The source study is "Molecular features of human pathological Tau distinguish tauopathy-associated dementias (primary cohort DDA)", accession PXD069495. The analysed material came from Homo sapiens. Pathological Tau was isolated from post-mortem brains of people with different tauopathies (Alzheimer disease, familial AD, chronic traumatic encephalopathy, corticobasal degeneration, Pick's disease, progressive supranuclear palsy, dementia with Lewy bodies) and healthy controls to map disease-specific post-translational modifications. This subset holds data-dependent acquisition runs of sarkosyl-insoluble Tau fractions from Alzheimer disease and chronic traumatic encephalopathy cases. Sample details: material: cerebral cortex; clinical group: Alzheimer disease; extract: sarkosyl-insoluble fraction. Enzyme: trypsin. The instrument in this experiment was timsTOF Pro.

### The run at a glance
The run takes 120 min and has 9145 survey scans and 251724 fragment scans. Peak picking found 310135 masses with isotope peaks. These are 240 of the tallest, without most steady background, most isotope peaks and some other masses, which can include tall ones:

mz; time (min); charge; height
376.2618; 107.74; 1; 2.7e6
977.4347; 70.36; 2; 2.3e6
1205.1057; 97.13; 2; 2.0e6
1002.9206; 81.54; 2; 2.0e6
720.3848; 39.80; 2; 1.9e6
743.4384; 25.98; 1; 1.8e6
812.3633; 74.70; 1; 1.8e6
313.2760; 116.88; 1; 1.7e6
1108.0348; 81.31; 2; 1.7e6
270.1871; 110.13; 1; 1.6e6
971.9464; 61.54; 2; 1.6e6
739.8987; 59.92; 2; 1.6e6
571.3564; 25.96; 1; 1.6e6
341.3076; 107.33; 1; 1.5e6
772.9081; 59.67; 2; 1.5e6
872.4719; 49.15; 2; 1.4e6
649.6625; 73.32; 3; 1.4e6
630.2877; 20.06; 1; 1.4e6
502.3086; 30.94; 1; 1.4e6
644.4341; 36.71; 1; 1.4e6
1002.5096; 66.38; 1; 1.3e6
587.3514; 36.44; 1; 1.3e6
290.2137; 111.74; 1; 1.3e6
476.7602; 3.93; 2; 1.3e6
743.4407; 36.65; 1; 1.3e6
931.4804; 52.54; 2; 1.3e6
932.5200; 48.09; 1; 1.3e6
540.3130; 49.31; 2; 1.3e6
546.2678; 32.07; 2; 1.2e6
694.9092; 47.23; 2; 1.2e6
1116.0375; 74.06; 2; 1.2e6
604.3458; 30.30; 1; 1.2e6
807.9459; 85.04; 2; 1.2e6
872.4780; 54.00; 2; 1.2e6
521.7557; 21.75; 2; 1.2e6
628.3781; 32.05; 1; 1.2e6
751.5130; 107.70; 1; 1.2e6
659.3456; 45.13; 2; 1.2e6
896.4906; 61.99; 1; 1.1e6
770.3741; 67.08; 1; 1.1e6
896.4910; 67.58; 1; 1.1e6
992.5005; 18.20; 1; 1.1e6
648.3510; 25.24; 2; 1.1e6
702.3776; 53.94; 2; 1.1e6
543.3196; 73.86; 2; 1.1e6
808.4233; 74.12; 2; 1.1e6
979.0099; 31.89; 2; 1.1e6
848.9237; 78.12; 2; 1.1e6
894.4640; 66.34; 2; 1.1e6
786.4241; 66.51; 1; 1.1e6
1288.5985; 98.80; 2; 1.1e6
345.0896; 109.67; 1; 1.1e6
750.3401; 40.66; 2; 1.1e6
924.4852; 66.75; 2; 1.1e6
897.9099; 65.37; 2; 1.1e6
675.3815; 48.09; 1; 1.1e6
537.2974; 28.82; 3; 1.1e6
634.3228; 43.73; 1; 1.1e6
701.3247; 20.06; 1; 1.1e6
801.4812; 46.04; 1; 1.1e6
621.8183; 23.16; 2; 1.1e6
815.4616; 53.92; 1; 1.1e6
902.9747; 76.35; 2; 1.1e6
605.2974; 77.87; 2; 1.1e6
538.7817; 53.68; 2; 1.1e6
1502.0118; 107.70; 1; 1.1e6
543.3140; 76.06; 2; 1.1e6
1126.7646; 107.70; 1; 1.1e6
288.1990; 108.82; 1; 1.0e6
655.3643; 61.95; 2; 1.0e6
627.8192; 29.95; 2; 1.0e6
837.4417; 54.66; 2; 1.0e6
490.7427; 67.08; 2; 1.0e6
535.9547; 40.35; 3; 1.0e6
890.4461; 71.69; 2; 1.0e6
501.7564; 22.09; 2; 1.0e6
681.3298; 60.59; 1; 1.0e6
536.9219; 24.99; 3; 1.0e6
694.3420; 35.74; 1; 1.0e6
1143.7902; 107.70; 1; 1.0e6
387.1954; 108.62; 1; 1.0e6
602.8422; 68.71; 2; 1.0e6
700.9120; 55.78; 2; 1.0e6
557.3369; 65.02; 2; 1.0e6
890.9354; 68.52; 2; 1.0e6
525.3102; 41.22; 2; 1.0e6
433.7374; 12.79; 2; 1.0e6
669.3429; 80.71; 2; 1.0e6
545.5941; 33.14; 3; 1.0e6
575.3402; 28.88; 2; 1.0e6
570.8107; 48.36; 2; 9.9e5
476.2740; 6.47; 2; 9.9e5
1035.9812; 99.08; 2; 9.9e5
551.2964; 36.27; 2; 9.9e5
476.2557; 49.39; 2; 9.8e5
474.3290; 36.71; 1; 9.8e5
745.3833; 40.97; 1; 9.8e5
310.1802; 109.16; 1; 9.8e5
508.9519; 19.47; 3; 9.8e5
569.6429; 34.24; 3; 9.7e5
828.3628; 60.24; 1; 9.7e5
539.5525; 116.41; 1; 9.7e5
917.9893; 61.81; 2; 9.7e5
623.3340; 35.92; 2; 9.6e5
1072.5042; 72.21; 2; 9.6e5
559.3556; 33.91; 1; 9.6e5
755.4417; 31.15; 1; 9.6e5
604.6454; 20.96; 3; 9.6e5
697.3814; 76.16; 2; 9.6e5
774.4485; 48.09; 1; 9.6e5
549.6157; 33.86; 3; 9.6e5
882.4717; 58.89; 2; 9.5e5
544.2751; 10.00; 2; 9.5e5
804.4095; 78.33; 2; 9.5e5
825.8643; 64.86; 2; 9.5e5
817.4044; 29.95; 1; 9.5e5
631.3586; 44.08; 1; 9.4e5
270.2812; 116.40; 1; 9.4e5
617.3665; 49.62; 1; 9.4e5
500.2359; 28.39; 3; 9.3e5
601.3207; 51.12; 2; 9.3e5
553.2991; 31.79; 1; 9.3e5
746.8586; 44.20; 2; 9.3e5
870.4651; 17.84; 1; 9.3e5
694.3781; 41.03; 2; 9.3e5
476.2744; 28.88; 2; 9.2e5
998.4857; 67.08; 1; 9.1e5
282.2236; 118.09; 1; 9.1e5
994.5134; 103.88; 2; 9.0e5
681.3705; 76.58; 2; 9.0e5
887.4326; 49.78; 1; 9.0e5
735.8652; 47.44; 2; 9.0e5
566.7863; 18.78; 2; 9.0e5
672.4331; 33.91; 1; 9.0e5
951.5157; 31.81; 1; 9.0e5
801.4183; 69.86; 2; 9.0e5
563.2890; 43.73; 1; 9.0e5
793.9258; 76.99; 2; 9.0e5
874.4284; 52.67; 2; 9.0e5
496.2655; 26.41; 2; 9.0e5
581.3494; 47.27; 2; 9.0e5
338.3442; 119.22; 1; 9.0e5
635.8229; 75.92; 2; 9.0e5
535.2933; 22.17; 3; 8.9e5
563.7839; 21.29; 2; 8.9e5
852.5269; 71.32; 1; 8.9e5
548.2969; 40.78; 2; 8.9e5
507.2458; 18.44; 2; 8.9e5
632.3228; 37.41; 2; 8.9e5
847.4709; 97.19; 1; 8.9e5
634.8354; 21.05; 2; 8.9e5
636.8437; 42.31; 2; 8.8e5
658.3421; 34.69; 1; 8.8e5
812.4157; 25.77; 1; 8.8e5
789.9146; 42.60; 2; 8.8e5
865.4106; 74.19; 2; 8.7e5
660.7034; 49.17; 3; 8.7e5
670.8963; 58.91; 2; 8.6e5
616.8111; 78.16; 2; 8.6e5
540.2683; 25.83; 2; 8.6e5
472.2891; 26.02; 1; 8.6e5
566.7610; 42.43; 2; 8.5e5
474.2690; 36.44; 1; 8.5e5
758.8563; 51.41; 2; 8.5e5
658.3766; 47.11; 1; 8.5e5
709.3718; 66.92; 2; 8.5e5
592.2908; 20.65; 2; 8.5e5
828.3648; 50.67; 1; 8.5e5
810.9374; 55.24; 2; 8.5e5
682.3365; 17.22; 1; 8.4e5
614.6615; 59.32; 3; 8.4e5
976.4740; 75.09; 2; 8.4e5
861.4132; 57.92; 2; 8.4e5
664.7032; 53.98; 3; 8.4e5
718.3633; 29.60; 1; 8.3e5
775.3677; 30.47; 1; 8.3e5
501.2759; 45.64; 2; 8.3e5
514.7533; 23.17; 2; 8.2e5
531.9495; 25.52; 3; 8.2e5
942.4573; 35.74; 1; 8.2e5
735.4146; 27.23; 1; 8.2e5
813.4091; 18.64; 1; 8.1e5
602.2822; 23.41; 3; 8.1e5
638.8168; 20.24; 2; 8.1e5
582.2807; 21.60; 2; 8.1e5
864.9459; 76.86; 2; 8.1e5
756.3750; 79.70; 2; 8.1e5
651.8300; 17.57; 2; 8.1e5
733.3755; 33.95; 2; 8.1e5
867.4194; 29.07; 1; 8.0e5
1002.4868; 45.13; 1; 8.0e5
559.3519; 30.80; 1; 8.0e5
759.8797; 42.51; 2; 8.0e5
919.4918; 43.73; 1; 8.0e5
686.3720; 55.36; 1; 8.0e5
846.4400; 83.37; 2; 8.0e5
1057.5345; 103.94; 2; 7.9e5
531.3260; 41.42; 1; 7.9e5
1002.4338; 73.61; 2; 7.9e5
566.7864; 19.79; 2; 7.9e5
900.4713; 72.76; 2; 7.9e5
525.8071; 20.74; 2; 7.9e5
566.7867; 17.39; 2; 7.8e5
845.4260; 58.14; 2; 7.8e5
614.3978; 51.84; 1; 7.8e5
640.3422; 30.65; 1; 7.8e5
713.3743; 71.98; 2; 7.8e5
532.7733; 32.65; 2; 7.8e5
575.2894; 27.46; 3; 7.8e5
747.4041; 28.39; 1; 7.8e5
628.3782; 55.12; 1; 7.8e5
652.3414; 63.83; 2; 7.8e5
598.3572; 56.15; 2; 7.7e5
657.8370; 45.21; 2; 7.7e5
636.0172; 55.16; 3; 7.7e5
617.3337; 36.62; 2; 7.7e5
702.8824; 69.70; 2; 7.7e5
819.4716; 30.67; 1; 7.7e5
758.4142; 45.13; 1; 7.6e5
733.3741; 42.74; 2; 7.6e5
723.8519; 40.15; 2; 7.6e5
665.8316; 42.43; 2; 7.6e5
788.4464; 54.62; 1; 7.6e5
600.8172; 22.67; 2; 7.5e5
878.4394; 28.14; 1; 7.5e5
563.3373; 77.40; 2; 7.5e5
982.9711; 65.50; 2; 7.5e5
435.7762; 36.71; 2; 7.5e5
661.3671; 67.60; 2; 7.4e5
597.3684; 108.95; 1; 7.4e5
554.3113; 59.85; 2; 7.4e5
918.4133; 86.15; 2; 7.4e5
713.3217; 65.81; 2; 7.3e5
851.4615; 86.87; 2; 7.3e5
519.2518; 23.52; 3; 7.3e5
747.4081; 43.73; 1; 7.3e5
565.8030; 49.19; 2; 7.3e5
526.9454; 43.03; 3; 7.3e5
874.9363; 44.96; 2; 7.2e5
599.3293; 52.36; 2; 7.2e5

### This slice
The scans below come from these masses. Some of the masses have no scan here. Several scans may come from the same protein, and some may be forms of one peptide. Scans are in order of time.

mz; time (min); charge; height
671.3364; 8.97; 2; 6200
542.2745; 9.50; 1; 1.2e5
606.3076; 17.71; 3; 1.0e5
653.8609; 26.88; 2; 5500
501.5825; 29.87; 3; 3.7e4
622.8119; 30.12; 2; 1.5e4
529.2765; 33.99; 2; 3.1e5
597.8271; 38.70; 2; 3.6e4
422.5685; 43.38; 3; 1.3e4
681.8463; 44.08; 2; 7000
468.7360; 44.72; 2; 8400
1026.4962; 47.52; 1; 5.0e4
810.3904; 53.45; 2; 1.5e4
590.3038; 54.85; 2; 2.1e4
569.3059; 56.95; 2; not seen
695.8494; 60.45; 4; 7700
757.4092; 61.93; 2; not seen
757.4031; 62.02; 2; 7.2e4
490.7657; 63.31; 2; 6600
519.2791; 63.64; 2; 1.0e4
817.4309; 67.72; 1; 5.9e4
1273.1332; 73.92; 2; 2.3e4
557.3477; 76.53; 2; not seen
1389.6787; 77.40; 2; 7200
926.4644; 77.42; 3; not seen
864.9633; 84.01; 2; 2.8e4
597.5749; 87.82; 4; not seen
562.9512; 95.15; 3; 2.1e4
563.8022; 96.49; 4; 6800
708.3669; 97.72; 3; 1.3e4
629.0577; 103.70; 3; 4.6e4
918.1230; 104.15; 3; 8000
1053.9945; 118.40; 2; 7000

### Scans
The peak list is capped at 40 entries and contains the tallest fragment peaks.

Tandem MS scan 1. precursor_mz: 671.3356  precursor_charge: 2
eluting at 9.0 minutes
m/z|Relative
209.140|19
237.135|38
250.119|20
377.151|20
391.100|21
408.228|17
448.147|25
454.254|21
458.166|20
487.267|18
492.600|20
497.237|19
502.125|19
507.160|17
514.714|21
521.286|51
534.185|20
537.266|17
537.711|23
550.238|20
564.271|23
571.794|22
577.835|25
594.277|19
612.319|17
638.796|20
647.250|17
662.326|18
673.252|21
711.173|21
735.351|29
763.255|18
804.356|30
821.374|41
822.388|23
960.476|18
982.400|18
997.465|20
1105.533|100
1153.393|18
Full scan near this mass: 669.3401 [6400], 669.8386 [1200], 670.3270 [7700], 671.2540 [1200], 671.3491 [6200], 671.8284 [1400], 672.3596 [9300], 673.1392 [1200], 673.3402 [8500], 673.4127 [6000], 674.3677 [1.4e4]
Peptide call: HVGNISPTC(pam)TNK
Confidence in the match: less likely
Alternative assignments: none in contention
Ions assigned: 209.140 a2 | 237.135 b2 | 377.151 internal-TC(pam)T | 521.286 b5 | 662.326 p-H2O(2+) | 804.356 y7-NH3 | 821.374 y7 | 1105.533 y10

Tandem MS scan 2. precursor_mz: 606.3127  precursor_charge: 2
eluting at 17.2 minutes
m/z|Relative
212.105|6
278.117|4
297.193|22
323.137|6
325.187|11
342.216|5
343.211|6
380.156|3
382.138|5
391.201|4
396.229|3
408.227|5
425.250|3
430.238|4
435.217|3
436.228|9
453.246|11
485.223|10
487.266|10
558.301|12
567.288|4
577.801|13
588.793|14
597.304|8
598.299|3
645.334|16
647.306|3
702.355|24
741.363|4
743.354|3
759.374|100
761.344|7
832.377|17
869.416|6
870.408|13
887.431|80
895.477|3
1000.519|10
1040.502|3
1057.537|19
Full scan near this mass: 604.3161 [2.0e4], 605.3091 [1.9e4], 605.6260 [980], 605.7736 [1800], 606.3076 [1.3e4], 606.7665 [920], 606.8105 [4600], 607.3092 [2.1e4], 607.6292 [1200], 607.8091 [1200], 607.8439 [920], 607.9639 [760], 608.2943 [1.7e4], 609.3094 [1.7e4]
Peptide call: GPGLQGGSAGSPAR
Confidence in the match: almost certain
Alternative assignments: none in contention
Ions assigned: 212.105 b3 | 297.193 a4 | 325.187 b4 | 343.211 y3 | 425.250 a5 | 430.238 y4 | 435.217 y10-H2O(2+) | 453.246 b5 | 487.266 y5 | 558.301 y6 | 567.288 b7 | 577.801 y13(2+) | 597.304 p-H2O(2+) | 645.334 y7 | 702.355 y8 | 741.363 y9-H2O | 759.374 y9 | 869.416 b11 | 870.408 y10-NH3 | 887.431 y10 | 1000.519 y11 | 1040.502 y12-NH3 | 1057.537 y12

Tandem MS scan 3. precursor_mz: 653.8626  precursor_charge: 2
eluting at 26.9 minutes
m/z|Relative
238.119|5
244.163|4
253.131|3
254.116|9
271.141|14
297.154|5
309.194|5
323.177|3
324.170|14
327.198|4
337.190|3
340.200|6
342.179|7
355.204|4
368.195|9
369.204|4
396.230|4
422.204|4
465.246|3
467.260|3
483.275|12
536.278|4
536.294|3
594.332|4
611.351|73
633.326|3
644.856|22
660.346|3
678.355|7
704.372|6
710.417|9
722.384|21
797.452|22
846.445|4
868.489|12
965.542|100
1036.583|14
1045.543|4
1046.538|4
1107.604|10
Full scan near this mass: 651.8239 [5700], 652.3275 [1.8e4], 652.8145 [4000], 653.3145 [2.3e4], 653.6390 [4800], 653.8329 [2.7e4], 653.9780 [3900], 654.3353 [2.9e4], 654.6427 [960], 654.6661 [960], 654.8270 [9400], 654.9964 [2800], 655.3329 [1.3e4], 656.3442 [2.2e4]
Peptide call: QAAAPASVPAQAPK
Confidence in the match: almost certain
Alternative assignments: none in contention
Ions assigned: 244.163 y2 | 253.131 b3-H2O | 254.116 b3-NH3 | 271.141 b3 | 297.154 internal-PAQ | 324.170 b4-H2O | 342.179 b4 | 368.195 internal-PAQA | 422.204 b5-NH3 | 465.246 internal-PAQAP | 483.275 y10(2+) | 594.332 y6-NH3 | 611.351 y6 | 644.856 p-H2O(2+) | 678.355 b8-H2O | 710.417 y7 | 797.452 y8 | 846.445 b10-H2O | 868.489 y9 | 965.542 y10 | 1036.583 y11 | 1045.543 b12-H2O | 1046.538 b12-NH3 | 1107.604 y12

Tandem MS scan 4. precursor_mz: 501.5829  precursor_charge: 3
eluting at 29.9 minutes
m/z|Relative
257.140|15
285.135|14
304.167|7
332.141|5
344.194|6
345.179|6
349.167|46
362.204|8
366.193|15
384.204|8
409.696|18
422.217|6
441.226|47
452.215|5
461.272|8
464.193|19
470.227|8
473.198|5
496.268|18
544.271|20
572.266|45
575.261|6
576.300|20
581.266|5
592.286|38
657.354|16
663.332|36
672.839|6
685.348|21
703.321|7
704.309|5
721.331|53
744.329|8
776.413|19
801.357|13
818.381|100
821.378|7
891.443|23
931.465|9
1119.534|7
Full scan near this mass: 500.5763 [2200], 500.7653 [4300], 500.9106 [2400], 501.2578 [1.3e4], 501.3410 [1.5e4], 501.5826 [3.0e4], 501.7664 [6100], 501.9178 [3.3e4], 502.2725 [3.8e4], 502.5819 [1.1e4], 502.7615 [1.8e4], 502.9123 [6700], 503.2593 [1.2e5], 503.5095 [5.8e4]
Peptide call: HFVGMLPEKDC(pam)R
Confidence in the match: almost certain
Alternative assignments: none in contention
Ions assigned: 257.140 a2 | 285.135 b2 | 304.167 internal-FVG | 332.141 y2-NH3 | 349.167 y2 | 366.193 b3-H2O | 384.204 b3 | 409.696 y6(2+) | 441.226 b4 | 464.193 y3 | 470.227 internal-PEKD | 544.271 a5 | 572.266 b5 | 575.261 y4-NH3 | 592.286 y4 | 657.354 a6 | 685.348 b6 | 703.321 y5-H2O | 704.309 y5-NH3 | 721.331 y5 | 801.357 y6-NH3 | 818.381 y6 | 931.465 y7 | 1119.534 y9

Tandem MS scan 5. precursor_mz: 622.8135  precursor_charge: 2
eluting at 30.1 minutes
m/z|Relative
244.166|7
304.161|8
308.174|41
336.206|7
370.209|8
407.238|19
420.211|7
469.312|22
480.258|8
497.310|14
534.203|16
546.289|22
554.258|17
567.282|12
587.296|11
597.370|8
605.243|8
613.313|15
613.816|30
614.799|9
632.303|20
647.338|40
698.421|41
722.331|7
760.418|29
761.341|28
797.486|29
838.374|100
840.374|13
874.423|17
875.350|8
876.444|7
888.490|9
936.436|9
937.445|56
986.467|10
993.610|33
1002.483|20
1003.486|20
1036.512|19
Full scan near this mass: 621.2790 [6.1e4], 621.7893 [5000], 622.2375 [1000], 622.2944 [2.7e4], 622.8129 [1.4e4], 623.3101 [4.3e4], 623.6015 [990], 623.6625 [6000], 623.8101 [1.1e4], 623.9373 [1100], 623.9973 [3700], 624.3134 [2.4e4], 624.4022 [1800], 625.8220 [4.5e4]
Peptide call: AHVVPC(pam)FDASK
Confidence in the match: almost certain
Alternative assignments: none in contention
Ions assigned: 308.174 b3 | 336.206 internal-HVV | 407.238 b4 | 420.211 y4 | 534.203 internal-PC(pam)FD | 567.282 y5 | 587.296 y10(2+) | 605.243 internal-PC(pam)FDA | 838.374 y7 | 937.445 y8 | 1036.512 y9
Apparently also in the isolation window: ELNNTC(pam)EPVVTQPKPK [z=3] - 244.166 y2 | 469.312 y4 | 597.370 y5 | 698.421 y6 | 797.486 y7 | 993.610 y9

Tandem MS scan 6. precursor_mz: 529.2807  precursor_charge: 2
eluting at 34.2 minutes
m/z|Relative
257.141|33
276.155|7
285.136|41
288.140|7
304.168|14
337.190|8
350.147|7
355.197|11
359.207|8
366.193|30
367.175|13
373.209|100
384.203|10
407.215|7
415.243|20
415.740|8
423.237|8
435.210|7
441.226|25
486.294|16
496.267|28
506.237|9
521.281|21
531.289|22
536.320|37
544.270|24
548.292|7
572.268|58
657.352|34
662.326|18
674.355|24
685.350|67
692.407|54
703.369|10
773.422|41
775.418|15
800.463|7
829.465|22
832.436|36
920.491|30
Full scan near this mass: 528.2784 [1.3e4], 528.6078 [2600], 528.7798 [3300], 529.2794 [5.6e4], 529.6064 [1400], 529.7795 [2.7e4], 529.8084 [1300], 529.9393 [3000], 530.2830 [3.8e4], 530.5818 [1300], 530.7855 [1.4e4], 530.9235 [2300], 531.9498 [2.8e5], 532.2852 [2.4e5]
Compared with scan 4, the neutral mass is about 445.18 Da lighter. The peaks in common include scan 4's b2, b3, b4, b5 and b6. Moved by the same mass: that scan's y5 to 276.155 (y2 here), y6 to 373.209 (y3 here), y7 to 486.294 (y4 here), y9 to 674.355 (y6 here).
Peptide call: HFVGMLPEK
Confidence in the match: almost certain
Alternative assignments: none in contention
Ions assigned: 257.141 a2 | 276.155 y2 | 285.136 b2 | 288.140 internal-VGM | 304.168 internal-FVG | 355.197 y3-H2O | 366.193 b3-H2O | 373.209 y3 | 384.203 b3 | 435.210 internal-FVGM | 441.226 b4 | 486.294 y4 | 544.270 a5 | 572.268 b5 | 657.352 a6 | 674.355 y6 | 685.350 b6 | 773.422 y7 | 920.491 y8

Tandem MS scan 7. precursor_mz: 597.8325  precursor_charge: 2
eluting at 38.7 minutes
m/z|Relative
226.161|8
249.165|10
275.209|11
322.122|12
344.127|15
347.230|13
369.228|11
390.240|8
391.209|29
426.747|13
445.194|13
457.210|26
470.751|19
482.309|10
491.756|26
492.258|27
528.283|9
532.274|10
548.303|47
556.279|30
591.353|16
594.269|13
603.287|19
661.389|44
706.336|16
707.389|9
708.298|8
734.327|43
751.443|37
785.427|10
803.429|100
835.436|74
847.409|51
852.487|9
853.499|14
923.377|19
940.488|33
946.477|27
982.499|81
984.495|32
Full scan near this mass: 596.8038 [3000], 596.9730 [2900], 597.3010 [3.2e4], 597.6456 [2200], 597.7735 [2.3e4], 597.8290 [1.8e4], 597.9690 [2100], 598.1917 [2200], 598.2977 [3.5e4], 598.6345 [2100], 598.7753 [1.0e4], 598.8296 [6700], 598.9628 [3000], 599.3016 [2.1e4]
Peptide call: VIFC(pam)LSADKK
Confidence in the match: almost certain
Alternative assignments: none in contention
Ions assigned: 275.209 y2 | 390.240 y3 | 491.756 y8(2+) | 492.258 y8(2+) isotope | 548.303 y5 | 661.389 y6 | 835.436 y7 | 982.499 y8

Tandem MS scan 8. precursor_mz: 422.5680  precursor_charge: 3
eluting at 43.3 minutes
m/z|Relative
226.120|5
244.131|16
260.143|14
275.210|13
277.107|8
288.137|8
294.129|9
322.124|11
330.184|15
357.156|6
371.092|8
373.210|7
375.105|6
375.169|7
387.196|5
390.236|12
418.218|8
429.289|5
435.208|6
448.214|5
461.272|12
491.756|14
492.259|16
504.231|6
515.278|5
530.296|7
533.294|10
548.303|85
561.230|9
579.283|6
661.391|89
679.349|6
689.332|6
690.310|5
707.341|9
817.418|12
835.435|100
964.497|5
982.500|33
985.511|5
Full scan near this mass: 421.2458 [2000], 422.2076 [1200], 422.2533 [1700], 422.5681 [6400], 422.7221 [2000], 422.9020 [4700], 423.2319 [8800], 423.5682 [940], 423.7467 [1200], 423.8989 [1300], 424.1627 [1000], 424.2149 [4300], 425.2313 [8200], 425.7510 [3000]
Against scan 7, the neutral mass is about 71.03 Da heavier. The peaks in common include scan 7's y2, y3, y5, y6, y7, y8 and y8(2+).
Peptide call: AVIFC(pam)LSADKK
Confidence in the match: almost certain
Alternative assignments: none in contention
Ions assigned: 244.131 internal-DK | 260.143 internal-C(pam)L-CO | 275.210 y2 | 288.137 internal-C(pam)L | 294.129 internal-FC(pam)-CO | 322.124 internal-FC(pam) | 373.210 y3-NH3 | 375.169 internal-C(pam)LS | 390.236 y3 | 418.218 y7(2+) | 435.208 internal-IFC(pam) | 461.272 y4 | 491.756 y8(2+) | 492.259 y8(2+) isotope | 530.296 y5-H2O | 548.303 y5 | 661.391 y6 | 817.418 y7-H2O | 835.435 y7 | 964.497 y8-H2O | 982.500 y8

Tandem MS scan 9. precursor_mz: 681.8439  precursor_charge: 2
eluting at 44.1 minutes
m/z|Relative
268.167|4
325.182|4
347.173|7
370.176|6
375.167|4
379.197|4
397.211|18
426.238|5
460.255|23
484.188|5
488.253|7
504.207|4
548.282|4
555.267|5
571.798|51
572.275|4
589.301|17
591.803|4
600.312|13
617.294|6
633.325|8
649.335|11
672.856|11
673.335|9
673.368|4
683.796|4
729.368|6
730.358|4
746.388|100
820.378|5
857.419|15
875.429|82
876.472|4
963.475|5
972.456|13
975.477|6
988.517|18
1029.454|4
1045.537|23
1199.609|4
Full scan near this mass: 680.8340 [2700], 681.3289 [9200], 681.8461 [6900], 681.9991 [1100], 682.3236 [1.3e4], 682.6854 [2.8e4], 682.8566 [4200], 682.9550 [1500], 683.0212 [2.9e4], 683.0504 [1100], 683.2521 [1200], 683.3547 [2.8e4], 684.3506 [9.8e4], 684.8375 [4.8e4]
Peptide call: YGPGIEPTGNMVK
Confidence in the match: almost certain
Alternative assignments: none in contention
Ions assigned: 268.167 internal-PGI | 347.173 a4 | 370.176 internal-PTGN | 375.167 b4 | 397.211 internal-PGIE | 460.255 a5 | 488.253 b5 | 548.282 y5 | 571.798 y11(2+) | 589.301 a6 | 591.803 y12-NH3(2+) | 600.312 y12(2+) | 617.294 b6 | 649.335 y6 | 673.335 p-NH3(2+) | 729.368 y7-NH3 | 746.388 y7 | 857.419 y8-H2O | 875.429 y8 | 988.517 y9 | 1045.537 y10 | 1199.609 y12

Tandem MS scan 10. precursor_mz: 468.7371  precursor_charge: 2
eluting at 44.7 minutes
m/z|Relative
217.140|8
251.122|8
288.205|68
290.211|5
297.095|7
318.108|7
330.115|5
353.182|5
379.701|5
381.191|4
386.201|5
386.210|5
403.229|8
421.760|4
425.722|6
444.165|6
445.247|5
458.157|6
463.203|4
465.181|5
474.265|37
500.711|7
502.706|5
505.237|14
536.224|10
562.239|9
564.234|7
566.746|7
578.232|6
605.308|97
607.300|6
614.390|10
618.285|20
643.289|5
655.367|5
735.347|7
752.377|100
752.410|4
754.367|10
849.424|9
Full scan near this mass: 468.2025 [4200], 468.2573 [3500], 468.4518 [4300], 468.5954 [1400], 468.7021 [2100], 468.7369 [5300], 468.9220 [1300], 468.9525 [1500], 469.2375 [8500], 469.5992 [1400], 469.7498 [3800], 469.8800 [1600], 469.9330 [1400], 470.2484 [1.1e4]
Peptide call: SPFMADIR
Confidence in the match: almost certain
Alternative assignments: none in contention
Ions assigned: 288.205 y2 | 386.201 y3-NH3 | 403.229 y3 | 463.203 b4 | 465.181 internal-FMAD | 474.265 y4 | 605.308 y5 | 735.347 y6-NH3 | 752.377 y6 | 849.424 y7

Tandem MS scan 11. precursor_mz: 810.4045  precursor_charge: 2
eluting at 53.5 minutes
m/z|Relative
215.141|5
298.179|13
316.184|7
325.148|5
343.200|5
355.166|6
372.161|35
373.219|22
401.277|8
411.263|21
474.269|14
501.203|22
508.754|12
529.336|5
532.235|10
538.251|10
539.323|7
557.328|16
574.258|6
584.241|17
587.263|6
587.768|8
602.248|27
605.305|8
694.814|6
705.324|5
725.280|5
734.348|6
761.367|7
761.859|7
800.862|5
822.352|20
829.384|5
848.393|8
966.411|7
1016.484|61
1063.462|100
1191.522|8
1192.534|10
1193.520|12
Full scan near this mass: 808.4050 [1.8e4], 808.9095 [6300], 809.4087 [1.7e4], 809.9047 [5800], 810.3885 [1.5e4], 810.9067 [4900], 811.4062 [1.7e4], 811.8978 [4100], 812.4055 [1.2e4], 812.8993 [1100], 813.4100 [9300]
Peptide call: TITLQPGSPC(pam)NDFR
Confidence in the match: highly likely
Alternative assignments: none in contention
Ions assigned: 215.141 b2 | 298.179 b3-H2O | 316.184 b3 | 343.200 internal-TLQ | 411.263 b4-H2O | 529.336 a5 | 532.235 y9(2+) | 539.323 b5-H2O | 557.328 b5 | 587.263 y10-H2O(2+) | 587.768 y10-H2O(2+) isotope | 694.814 y12-NH3(2+) | 822.352 y6 | 966.411 y8 | 1063.462 y9 | 1191.522 y10 | 1192.534 y10 isotope

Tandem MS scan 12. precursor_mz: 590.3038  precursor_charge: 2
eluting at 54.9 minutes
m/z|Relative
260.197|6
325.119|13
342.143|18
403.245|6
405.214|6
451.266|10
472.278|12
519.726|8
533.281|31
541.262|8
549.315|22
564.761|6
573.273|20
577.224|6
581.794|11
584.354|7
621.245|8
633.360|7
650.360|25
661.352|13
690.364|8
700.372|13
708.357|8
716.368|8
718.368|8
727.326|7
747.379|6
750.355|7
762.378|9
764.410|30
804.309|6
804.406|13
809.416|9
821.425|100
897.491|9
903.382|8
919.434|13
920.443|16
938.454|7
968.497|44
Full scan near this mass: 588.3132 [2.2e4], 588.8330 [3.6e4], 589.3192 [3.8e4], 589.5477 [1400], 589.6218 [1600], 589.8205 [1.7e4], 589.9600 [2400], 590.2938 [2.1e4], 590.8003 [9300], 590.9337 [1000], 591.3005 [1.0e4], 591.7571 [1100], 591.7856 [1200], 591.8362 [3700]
Peptide call: NPFGNTFLNR
Confidence in the match: almost certain
Alternative assignments: none in contention
Ions assigned: 342.143 b3-NH3 | 533.281 y9(2+) | 549.315 y4 | 581.794 p-NH3(2+) | 650.360 y5 | 747.379 y6-NH3 | 764.410 y6 | 804.406 y7-NH3 | 821.425 y7 | 968.497 y8

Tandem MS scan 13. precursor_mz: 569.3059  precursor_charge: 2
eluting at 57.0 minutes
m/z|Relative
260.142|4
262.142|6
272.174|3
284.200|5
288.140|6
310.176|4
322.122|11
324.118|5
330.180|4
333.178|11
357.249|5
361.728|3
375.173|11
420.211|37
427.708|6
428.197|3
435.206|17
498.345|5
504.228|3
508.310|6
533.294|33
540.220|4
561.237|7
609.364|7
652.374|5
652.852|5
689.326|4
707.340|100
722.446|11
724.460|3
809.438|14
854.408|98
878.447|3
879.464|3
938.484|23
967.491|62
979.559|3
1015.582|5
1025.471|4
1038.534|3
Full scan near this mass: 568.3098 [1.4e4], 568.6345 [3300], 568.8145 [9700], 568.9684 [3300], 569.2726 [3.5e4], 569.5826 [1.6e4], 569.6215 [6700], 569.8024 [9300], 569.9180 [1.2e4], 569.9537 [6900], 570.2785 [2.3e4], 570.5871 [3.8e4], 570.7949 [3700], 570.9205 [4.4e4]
Compared with scan 8, the neutral mass is about 128.08 Da lighter. Moved by the same mass: scan 8's y4 to 333.178 (y3 here), y5 to 420.211 (y4 here), y6 to 533.294 (y5 here), y7 to 707.340 (y6 here), y8 to 854.408 (y7 here).
Peptide call: AVIFC(pam)LSADK
Confidence in the match: almost certain
Alternative assignments: none in contention
Ions assigned: 260.142 internal-C(pam)L-CO | 262.142 y2 | 284.200 b3 | 288.140 internal-C(pam)L | 322.122 internal-FC(pam) | 333.178 y3 | 375.173 internal-C(pam)LS | 420.211 y4 | 427.708 y7(2+) | 435.206 internal-IFC(pam) | 533.294 y5 | 689.326 y6-H2O | 707.340 y6 | 854.408 y7 | 967.491 y8

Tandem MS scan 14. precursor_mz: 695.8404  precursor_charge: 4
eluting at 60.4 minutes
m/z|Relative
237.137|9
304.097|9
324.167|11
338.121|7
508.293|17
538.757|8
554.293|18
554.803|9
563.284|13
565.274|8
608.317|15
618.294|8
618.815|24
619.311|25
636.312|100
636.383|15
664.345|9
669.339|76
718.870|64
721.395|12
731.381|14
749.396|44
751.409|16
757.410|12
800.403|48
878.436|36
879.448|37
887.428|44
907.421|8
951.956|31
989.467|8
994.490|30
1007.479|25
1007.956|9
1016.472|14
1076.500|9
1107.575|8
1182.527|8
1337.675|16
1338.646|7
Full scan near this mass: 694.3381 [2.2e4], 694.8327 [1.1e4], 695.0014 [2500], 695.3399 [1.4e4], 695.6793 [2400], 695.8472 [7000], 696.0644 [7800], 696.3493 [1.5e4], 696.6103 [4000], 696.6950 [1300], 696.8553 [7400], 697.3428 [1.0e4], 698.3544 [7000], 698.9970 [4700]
Peptide call: VHSPSGALEEC(pam)YVTEIDQDKYAVR
Confidence in the match: almost certain
Alternative assignments: none in contention
Ions assigned: 237.137 b2 | 304.097 internal-EC(pam) | 324.167 b3 | 508.293 y4 | 554.293 y9(2+) | 565.274 b6 | 608.317 a7 | 618.294 b7-H2O | 618.815 y10(2+) | 636.312 b7 | 636.383 y5 | 669.339 y11(2+) | 718.870 y12(2+) | 721.395 a8 | 731.381 b8-H2O | 749.396 b8 | 751.409 y6 | 800.403 y13(2+) | 878.436 b9 | 887.428 y14(2+) | 951.956 y15(2+) | 989.467 b10-H2O | 994.490 y8 | 1007.479 b10 | 1007.956 y16-NH3(2+) | 1016.472 y16(2+) | 1107.575 y9 | 1337.675 y11

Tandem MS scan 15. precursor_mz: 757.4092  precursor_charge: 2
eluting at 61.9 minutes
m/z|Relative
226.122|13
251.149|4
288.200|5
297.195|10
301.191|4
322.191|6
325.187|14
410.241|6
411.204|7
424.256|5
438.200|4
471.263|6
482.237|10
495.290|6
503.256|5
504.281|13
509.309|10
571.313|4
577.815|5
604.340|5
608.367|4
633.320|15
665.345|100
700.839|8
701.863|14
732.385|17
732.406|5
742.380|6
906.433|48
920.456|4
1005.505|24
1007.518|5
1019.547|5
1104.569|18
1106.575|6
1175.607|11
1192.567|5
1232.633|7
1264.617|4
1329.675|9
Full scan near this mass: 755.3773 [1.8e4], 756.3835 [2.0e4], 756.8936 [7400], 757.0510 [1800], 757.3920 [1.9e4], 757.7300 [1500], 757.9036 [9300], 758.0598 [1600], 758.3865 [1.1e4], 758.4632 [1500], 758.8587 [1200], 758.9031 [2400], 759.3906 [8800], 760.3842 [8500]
Peptide call: IAPGAVVC(pam)VESEIR
Confidence in the match: almost certain
Alternative assignments: none in contention
Ions assigned: 288.200 y2 | 325.187 internal-PGAV | 410.241 b5 | 424.256 internal-PGAVV | 503.256 y8(2+) | 504.281 y4 | 509.309 b6 | 608.367 b7 | 633.320 y5 | 665.345 y12(2+) | 732.385 y6 | 906.433 y7 | 1005.505 y8 | 1104.569 y9 | 1175.607 y10 | 1232.633 y11 | 1329.675 y12

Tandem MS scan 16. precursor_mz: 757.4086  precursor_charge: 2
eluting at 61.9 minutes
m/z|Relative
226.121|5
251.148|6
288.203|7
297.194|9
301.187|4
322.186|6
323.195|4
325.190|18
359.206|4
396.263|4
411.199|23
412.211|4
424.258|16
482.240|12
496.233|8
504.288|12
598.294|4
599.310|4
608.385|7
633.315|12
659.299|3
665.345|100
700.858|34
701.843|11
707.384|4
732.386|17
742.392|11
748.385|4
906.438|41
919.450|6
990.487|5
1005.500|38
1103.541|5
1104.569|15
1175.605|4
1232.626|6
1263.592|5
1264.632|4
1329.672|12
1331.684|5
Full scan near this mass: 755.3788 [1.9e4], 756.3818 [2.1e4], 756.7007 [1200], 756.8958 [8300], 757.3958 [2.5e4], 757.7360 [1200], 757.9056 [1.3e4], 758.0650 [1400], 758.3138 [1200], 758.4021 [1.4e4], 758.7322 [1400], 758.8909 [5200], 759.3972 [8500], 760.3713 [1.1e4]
The same precursor as scan 15 and at about the same time. The peaks in common include scan 15's y6, y7, y8, y9, y10, y11, y12 and y12(2+).
Peptide call: IAPGAVVC(pam)VESEIR
Confidence in the match: almost certain
Alternative assignments: none in contention
Ions assigned: 288.203 y2 | 608.385 b7 | 633.315 y5 | 665.345 y12(2+) | 700.858 y13(2+) | 732.386 y6 | 906.438 y7 | 1005.500 y8 | 1104.569 y9 | 1175.605 y10 | 1232.626 y11 | 1329.672 y12

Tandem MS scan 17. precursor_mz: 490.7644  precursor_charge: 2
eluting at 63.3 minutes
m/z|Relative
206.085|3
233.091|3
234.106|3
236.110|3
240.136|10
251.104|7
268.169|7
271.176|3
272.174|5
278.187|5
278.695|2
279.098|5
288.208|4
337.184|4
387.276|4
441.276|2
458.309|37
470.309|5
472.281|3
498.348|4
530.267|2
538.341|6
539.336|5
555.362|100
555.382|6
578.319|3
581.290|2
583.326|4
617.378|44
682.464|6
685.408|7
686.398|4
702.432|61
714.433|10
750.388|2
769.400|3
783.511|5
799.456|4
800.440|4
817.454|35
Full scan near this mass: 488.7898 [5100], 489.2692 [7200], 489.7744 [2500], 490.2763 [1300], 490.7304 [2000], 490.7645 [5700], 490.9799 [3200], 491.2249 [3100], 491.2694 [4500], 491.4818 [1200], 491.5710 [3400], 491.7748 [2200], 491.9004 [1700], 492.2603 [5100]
Peptide call: YDFPAVLR
Confidence in the match: almost certain
Alternative assignments: none in contention
Ions assigned: 251.104 a2 | 271.176 y2-NH3 | 278.187 y5(2+) | 279.098 b2 | 288.208 y2 | 387.276 y3 | 441.276 y4-NH3 | 458.309 y4 | 538.341 y5-NH3 | 555.362 y5 | 685.408 y6-NH3 | 702.432 y6 | 799.456 y7-H2O | 800.440 y7-NH3 | 817.454 y7

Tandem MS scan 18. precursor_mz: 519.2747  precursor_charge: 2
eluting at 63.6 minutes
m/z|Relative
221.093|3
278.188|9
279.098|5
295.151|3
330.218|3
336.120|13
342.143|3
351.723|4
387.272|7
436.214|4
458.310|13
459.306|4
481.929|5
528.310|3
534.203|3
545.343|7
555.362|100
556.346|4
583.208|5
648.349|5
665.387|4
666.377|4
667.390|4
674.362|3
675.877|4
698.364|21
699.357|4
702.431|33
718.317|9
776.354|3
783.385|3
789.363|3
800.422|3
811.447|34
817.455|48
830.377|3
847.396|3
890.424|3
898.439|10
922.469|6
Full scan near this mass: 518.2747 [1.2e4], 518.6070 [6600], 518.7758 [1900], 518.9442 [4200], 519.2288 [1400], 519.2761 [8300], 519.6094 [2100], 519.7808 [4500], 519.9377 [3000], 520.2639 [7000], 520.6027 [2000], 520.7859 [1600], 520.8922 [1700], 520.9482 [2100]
Compared with scan 17, the neutral mass is about 57.02 Da heavier. The peaks in common include scan 17's y3, y4, y5, y5(2+), y6 and y7. Moved by the same mass: scan 17's b2 to 336.120 (b3 here).
Peptide call: GYDFPAVLR
Confidence in the match: almost certain
Alternative assignments: none in contention
Ions assigned: 221.093 b2 | 278.188 y5(2+) | 279.098 internal-YD | 336.120 b3 | 351.723 y6(2+) | 387.272 y3 | 458.310 y4 | 555.362 y5 | 702.431 y6 | 817.455 y7

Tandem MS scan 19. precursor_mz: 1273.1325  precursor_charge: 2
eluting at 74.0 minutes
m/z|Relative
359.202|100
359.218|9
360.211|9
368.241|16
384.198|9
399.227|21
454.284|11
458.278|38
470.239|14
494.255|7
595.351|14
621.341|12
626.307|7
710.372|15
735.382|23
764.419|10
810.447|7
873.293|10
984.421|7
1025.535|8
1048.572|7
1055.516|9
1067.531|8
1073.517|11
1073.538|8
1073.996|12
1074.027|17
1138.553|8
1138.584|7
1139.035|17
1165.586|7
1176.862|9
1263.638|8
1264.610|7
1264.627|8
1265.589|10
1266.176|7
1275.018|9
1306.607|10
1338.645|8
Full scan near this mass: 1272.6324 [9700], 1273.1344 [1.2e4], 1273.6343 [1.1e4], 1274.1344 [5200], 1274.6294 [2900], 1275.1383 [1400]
Peptide call: GLVEPVDVVDN(deam)ADGTQTVNYVPSR
Confidence in the match: about even
Alternative assignments: GLVEPVDVVDNADGTQ(deam)TVNYVPSR - less likely
Same sequence; the site is what is uncertain.
Ions assigned, assuming the first: 359.202 y3 | 399.227 b4 | 458.278 y4 | 595.351 b6 | 621.341 y5 | 710.372 b7 | 735.382 y6 | 1074.027 y20(2+) | 1138.553 b11 | 1264.610 p-NH3(2+) | 1306.607 b13-H2O

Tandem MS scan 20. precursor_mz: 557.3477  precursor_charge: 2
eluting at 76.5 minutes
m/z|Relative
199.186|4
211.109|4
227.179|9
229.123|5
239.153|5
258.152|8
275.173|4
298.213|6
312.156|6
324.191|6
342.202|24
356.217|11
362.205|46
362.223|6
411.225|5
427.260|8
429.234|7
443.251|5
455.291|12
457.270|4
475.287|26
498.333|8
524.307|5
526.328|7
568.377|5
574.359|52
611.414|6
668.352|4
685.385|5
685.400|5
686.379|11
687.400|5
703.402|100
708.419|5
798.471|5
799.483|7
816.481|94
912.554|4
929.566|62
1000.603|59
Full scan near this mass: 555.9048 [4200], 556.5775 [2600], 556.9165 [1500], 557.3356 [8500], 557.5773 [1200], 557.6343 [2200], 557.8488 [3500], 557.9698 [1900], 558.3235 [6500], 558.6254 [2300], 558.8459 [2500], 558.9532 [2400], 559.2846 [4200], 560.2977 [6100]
Peptide call: IALLEVLSQK
Confidence in the match: almost certain
Alternative assignments: none in contention
Ions assigned: 275.173 y2 | 298.213 b3 | 324.191 internal-LEV-H2O | 342.202 internal-LEV | 356.217 internal-LLE | 362.205 y3 | 429.234 internal-EVLS | 455.291 internal-LLEV | 457.270 y4-H2O | 475.287 y4 | 574.359 y5 | 685.385 y6-H2O | 686.379 y6-NH3 | 703.402 y6 | 798.471 y7-H2O | 816.481 y7 | 912.554 y8-NH3 | 929.566 y8 | 1000.603 y9

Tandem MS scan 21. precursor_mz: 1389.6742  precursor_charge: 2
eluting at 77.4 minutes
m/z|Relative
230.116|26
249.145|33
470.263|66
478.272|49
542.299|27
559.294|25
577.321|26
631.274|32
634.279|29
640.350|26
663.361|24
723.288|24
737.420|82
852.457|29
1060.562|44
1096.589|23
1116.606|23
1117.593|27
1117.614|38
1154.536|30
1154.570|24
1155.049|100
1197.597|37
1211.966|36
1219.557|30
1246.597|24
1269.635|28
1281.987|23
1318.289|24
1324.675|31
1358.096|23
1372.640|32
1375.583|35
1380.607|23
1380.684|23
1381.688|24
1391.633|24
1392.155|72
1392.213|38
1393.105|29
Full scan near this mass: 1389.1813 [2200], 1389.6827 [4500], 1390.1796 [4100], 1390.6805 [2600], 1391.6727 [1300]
Peptide call: not identified

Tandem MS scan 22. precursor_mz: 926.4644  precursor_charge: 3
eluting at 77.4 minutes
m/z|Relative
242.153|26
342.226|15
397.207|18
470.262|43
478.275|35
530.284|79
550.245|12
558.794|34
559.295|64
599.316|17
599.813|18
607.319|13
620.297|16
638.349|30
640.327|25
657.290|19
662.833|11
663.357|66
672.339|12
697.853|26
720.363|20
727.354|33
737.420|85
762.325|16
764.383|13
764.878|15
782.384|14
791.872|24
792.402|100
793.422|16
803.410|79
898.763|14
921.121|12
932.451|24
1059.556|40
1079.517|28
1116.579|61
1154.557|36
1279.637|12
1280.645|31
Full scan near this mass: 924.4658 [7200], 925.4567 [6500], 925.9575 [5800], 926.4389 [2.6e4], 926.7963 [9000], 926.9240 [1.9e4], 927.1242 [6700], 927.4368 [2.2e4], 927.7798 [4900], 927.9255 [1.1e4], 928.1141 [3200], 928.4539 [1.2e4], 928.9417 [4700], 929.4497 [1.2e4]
Peptide call: LQVEPAVDTSGVQC(pam)YGPGIEGQGVFR
Confidence in the match: highly likely
Alternative assignments: none in contention
Ions assigned: 242.153 b2 | 397.207 internal-VEPA | 470.262 b4 | 478.275 y4 | 530.284 y10(2+) | 558.794 y11(2+) | 638.349 b6 | 640.327 y12(2+) | 663.357 y6 | 727.354 y13(2+) | 737.420 b7 | 792.402 y7 | 1059.556 y10 | 1116.579 y11 | 1154.557 y22(2+) | 1279.637 y12

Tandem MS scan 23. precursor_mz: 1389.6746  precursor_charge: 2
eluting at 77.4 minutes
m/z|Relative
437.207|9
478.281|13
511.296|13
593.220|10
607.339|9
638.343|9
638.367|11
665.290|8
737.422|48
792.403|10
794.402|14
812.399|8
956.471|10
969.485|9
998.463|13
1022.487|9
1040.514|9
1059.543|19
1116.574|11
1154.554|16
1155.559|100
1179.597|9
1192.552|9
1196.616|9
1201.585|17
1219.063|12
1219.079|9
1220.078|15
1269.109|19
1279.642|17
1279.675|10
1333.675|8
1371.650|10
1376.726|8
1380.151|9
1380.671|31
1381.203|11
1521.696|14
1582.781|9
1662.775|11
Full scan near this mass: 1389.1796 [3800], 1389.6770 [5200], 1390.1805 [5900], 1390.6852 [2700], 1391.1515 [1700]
Peptide call: LQVEPAVDTSGVQC(pam)YGPGIEGQGVFR isolated at M+1
Confidence in the match: highly likely
Alternative assignments: LQVEPAVDTSGVQ(deam)C(pam)YGPGIEGQGVFR - less likely
A deamidated peptide is hard to tell from a heavier isotope of the unmodified one.
Ions assigned, assuming the first: 478.281 y4 | 638.343 b6 | 737.422 b7 | 792.403 y7 | 1040.514 b10 | 1059.543 y10 | 1116.574 y11 | 1154.554 y22(2+) | 1179.597 b12-NH3 | 1196.616 b12 | 1219.079 y23(2+) | 1279.642 y12 | 1380.151 p-H2O(2+) | 1380.671 p-NH3(2+) | 1662.775 y15-H2O

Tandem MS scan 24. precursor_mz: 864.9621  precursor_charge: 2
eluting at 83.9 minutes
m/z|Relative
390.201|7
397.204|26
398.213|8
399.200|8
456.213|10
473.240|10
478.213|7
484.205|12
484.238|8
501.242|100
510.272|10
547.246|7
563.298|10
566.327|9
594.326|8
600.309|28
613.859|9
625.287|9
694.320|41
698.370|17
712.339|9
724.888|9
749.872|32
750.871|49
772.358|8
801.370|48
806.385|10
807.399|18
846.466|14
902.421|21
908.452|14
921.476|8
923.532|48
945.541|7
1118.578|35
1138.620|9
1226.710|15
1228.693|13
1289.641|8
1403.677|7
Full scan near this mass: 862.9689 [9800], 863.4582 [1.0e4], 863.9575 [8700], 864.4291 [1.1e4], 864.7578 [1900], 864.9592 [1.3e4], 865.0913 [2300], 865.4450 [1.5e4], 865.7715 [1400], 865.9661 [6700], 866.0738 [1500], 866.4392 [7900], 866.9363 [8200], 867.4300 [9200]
Peptide call: IGSFWSQPLLVPDNR
Confidence in the match: more likely than not
Alternative assignments: none in contention
Ions assigned: 478.213 internal-GSFW | 501.242 y4 | 600.309 y5 | 806.385 b7 | 923.532 y8 | 1138.620 y10

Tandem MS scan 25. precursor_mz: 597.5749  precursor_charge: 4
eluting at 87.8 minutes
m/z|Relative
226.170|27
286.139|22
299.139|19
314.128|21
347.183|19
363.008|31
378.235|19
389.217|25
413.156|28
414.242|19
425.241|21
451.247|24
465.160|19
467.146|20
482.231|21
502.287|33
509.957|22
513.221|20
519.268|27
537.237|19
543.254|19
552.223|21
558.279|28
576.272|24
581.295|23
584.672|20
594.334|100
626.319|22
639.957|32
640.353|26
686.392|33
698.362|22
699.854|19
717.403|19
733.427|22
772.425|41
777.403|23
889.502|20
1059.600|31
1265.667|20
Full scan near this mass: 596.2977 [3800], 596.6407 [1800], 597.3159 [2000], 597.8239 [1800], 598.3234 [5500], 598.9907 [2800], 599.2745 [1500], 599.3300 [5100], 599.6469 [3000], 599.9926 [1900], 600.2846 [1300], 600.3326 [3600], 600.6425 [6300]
Peptide call: TTTVVNVEGDALGAGILHHLNQK
Confidence in the match: highly likely
Alternative assignments: none in contention
Ions assigned: 286.139 b3-H2O | 389.217 y3 | 502.287 b5 | 594.334 y11(2+) | 686.392 y13(2+) | 698.362 b7-NH3 | 772.425 y15(2+) | 889.502 y7 | 1059.600 y9

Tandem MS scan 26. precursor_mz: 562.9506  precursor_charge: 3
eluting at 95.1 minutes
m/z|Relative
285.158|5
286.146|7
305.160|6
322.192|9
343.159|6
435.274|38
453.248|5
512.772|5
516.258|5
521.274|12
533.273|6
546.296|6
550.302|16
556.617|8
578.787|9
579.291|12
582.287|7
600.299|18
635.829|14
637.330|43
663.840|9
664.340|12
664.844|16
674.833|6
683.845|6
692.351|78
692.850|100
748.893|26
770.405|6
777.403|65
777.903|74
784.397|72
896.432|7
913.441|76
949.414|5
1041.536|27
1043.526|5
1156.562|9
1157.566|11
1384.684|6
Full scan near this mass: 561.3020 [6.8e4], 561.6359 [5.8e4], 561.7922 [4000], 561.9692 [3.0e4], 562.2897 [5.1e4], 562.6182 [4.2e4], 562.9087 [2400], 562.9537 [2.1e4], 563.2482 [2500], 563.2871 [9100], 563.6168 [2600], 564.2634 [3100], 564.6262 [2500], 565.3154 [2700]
Peptide call: FLPPDDRTVREGER
Confidence in the match: more likely than not
Alternative assignments: none in contention
Ions assigned: 286.146 y2-H2O | 521.274 b9(2+) | 663.840 b11(2+) | 664.340 b11(2+) isotope | 664.844 b11(2+) 2nd isotope | 683.845 b12-NH3(2+) | 692.351 b12(2+) | 692.850 b12(2+) isotope | 770.405 y13(2+) | 1041.536 b9
Apparently also in the isolation window: MGIGGLDKEFSDIFR [z=3] - 435.274 y3 | 550.302 y4 | 637.330 y5 | 784.397 y6 | 913.441 y7 | 1156.562 y9

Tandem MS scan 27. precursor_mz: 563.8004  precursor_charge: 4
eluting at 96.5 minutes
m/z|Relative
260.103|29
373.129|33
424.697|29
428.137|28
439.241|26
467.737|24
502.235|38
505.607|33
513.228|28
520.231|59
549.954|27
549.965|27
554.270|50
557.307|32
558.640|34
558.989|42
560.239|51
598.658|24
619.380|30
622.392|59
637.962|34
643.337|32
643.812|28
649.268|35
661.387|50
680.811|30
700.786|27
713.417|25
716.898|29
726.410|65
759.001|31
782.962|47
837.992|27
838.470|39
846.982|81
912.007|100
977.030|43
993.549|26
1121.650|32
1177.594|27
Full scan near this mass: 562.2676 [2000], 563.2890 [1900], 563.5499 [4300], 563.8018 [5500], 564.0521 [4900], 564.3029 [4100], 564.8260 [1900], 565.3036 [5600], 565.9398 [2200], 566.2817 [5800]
Peptide call: ADLEMQ(deam)IESLKEELAYLKK
Confidence in the match: about even
Alternative assignments: ADLEMQIESLKEELAYLKK isolated at M+1 - less likely
A deamidated peptide is hard to tell from a heavier isotope of the unmodified one.
Ions assigned, assuming the first: 560.239 b5 | 622.392 y5 | 661.387 y11(2+) | 716.898 y12-H2O(2+) | 838.470 y14-NH3(2+) | 846.982 y14(2+) | 977.030 y16(2+) | 993.549 y8 | 1121.650 y9

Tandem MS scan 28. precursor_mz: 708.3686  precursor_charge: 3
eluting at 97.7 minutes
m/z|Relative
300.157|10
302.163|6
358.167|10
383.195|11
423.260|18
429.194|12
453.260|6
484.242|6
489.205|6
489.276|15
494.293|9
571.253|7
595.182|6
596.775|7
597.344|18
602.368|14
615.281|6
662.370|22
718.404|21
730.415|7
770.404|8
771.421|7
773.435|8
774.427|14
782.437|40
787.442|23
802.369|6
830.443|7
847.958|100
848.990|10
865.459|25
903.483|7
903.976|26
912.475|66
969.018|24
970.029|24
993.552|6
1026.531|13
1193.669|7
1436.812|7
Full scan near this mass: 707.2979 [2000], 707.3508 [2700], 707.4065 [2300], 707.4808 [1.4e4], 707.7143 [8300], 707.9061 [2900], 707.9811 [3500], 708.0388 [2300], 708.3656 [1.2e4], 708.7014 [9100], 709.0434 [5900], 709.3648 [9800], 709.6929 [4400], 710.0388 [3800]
Peptide call: ADLEMQIESLKEELAYLK
Confidence in the match: almost certain
Alternative assignments: none in contention
Ions assigned: 300.157 b3 | 423.260 y3 | 429.194 b4 | 494.293 y4 | 597.344 y10(2+) | 718.404 y12(2+) | 773.435 y13-H2O(2+) | 782.437 y13(2+) | 847.958 y14(2+) | 865.459 y7 | 903.483 y15-H2O(2+) | 903.976 y15-NH3(2+) | 912.475 y15(2+) | 969.018 y16(2+) | 993.552 y8 | 1026.531 y17(2+) | 1193.669 y10

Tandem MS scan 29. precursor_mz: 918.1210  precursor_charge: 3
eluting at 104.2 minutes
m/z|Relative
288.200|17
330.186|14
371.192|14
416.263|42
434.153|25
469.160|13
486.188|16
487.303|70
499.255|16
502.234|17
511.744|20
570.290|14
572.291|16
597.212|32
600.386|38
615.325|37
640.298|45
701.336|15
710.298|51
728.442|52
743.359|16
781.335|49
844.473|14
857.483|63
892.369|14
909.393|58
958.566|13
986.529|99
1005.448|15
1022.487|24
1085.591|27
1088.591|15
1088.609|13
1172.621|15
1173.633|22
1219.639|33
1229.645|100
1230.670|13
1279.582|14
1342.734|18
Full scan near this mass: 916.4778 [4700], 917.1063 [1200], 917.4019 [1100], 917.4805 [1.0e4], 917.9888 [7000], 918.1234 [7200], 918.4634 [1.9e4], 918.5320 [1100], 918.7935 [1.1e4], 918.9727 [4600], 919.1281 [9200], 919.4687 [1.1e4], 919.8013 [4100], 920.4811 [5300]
Peptide call: YC(pam)MQLAQIQEMIGSVEEQLAQLR
Confidence in the match: almost certain
Alternative assignments: none in contention
Ions assigned: 288.200 y2 | 371.192 internal-IQE | 416.263 y3 | 434.153 internal-C(pam)MQ | 469.160 b3 | 487.303 y4 | 502.234 internal-IQEM | 597.212 b4 | 600.386 y5 | 615.325 y11(2+) | 710.298 b5 | 728.442 y6 | 781.335 b6 | 857.483 y7 | 892.369 b7-NH3 | 909.393 b7 | 986.529 y8 | 1005.448 b8-NH3 | 1022.487 b8 | 1085.591 y9 | 1172.621 y10 | 1229.645 y11 | 1279.582 b10 | 1342.734 y12

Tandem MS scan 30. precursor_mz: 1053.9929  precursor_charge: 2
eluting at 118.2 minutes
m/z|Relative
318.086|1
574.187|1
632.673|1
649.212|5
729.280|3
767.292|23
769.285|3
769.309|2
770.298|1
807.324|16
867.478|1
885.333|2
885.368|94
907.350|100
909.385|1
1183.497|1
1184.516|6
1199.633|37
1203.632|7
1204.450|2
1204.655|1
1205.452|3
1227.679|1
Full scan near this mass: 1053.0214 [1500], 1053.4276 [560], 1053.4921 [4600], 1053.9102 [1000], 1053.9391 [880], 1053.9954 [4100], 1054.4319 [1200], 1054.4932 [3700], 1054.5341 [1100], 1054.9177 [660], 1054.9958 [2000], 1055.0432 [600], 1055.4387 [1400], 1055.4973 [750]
Peptide call: unidentified

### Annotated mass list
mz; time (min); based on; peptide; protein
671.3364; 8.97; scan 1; HVGNISPTC(pam)TNK (only a guess); RBM4, if the peptide is right
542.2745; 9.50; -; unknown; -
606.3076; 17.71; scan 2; GPGLQGGSAGSPAR; FLNA
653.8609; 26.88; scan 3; QAAAPASVPAQAPK; RPL29
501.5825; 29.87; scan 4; HFVGMLPEKDC(pam)R; DSTN
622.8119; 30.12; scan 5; AHVVPC(pam)FDASK; FLNA
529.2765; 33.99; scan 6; HFVGMLPEK; DSTN
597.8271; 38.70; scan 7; VIFC(pam)LSADKK; DSTN
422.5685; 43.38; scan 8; AVIFC(pam)LSADKK; DSTN
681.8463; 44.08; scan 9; YGPGIEPTGNMVK; FLNA
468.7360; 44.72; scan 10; SPFMADIR; FLNA
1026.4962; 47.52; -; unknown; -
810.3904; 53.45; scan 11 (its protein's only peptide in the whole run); TITLQPGSPC(pam)NDFR; ADAM10 (rests on one peptide)
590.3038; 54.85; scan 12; NPFGNTFLNR; EHD2
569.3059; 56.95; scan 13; AVIFC(pam)LSADK; DSTN
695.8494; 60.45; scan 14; VHSPSGALEEC(pam)YVTEIDQDKYAVR; FLNA
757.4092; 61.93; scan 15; IAPGAVVC(pam)VESEIR; DCTN6
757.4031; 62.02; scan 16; IAPGAVVC(pam)VESEIR; DCTN6
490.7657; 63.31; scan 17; YDFPAVLR; EHD2
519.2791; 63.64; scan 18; GYDFPAVLR; EHD2
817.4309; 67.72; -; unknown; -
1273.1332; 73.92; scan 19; GLVEPVDVVDN(deam)ADGTQTVNYVPSR (site uncertain); FLNA
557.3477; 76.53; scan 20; IALLEVLSQK; FLNA (or a close relative)
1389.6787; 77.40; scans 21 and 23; LQVEPAVDTSGVQC(pam)YGPGIEGQGVFR isolated at M+1; FLNA
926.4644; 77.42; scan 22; LQVEPAVDTSGVQC(pam)YGPGIEGQGVFR; FLNA
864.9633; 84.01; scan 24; IGSFWSQPLLVPDNR (uncertain); EHD2, if the peptide is right
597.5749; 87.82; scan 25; TTTVVNVEGDALGAGILHHLNQK; SLC1A4
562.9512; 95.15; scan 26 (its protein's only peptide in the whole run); FLPPDDRTVREGER (uncertain); LRRC36 (or a close relative), if the peptide is right (rests on one peptide)
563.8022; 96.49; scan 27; ADLEMQ(deam)IESLKEELAYLKK (only a guess); KRT14 (or a close relative), a contaminant, if the peptide is right
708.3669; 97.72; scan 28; ADLEMQIESLKEELAYLK; KRT14 (or a close relative), a contaminant
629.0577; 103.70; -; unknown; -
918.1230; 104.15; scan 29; YC(pam)MQLAQIQEMIGSVEEQLAQLR; KRT14 (or a close relative), a contaminant
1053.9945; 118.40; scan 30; unknown; -

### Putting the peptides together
- Scans 2, 5, 9, 10, 14, 19, 20, 22 and 23: 8 peptides of Filamin-A (FLNA, P21333). These scans cover residues 78-87, 287-299, 657-664, 1074-1087, 1152-1162, 1247-1272, 1492-1515 and 2368-2391 of its 2647 residues. 1 of the peptides could also come from a close relative.
- Scans 4, 6, 7, 8 and 13: 5 peptides of Destrin (DSTN, P60981). These scans cover residues 35-45 and 70-81 of its 165 residues.
- Scans 12, 17 and 18: 3 peptides of EH domain-containing protein 2 (EHD2, Q9NZN4). These scans cover residues 126-135 and 168-176 of its 543 residues. Scan 24 may belong here too.
- Scans 28 and 29: 2 peptides of Keratin, type I cytoskeletal 14 (KRT14, P02533), a common contaminant. These scans cover residues 233-250 and 366-388 of its 472 residues. Scan 27 may belong here too.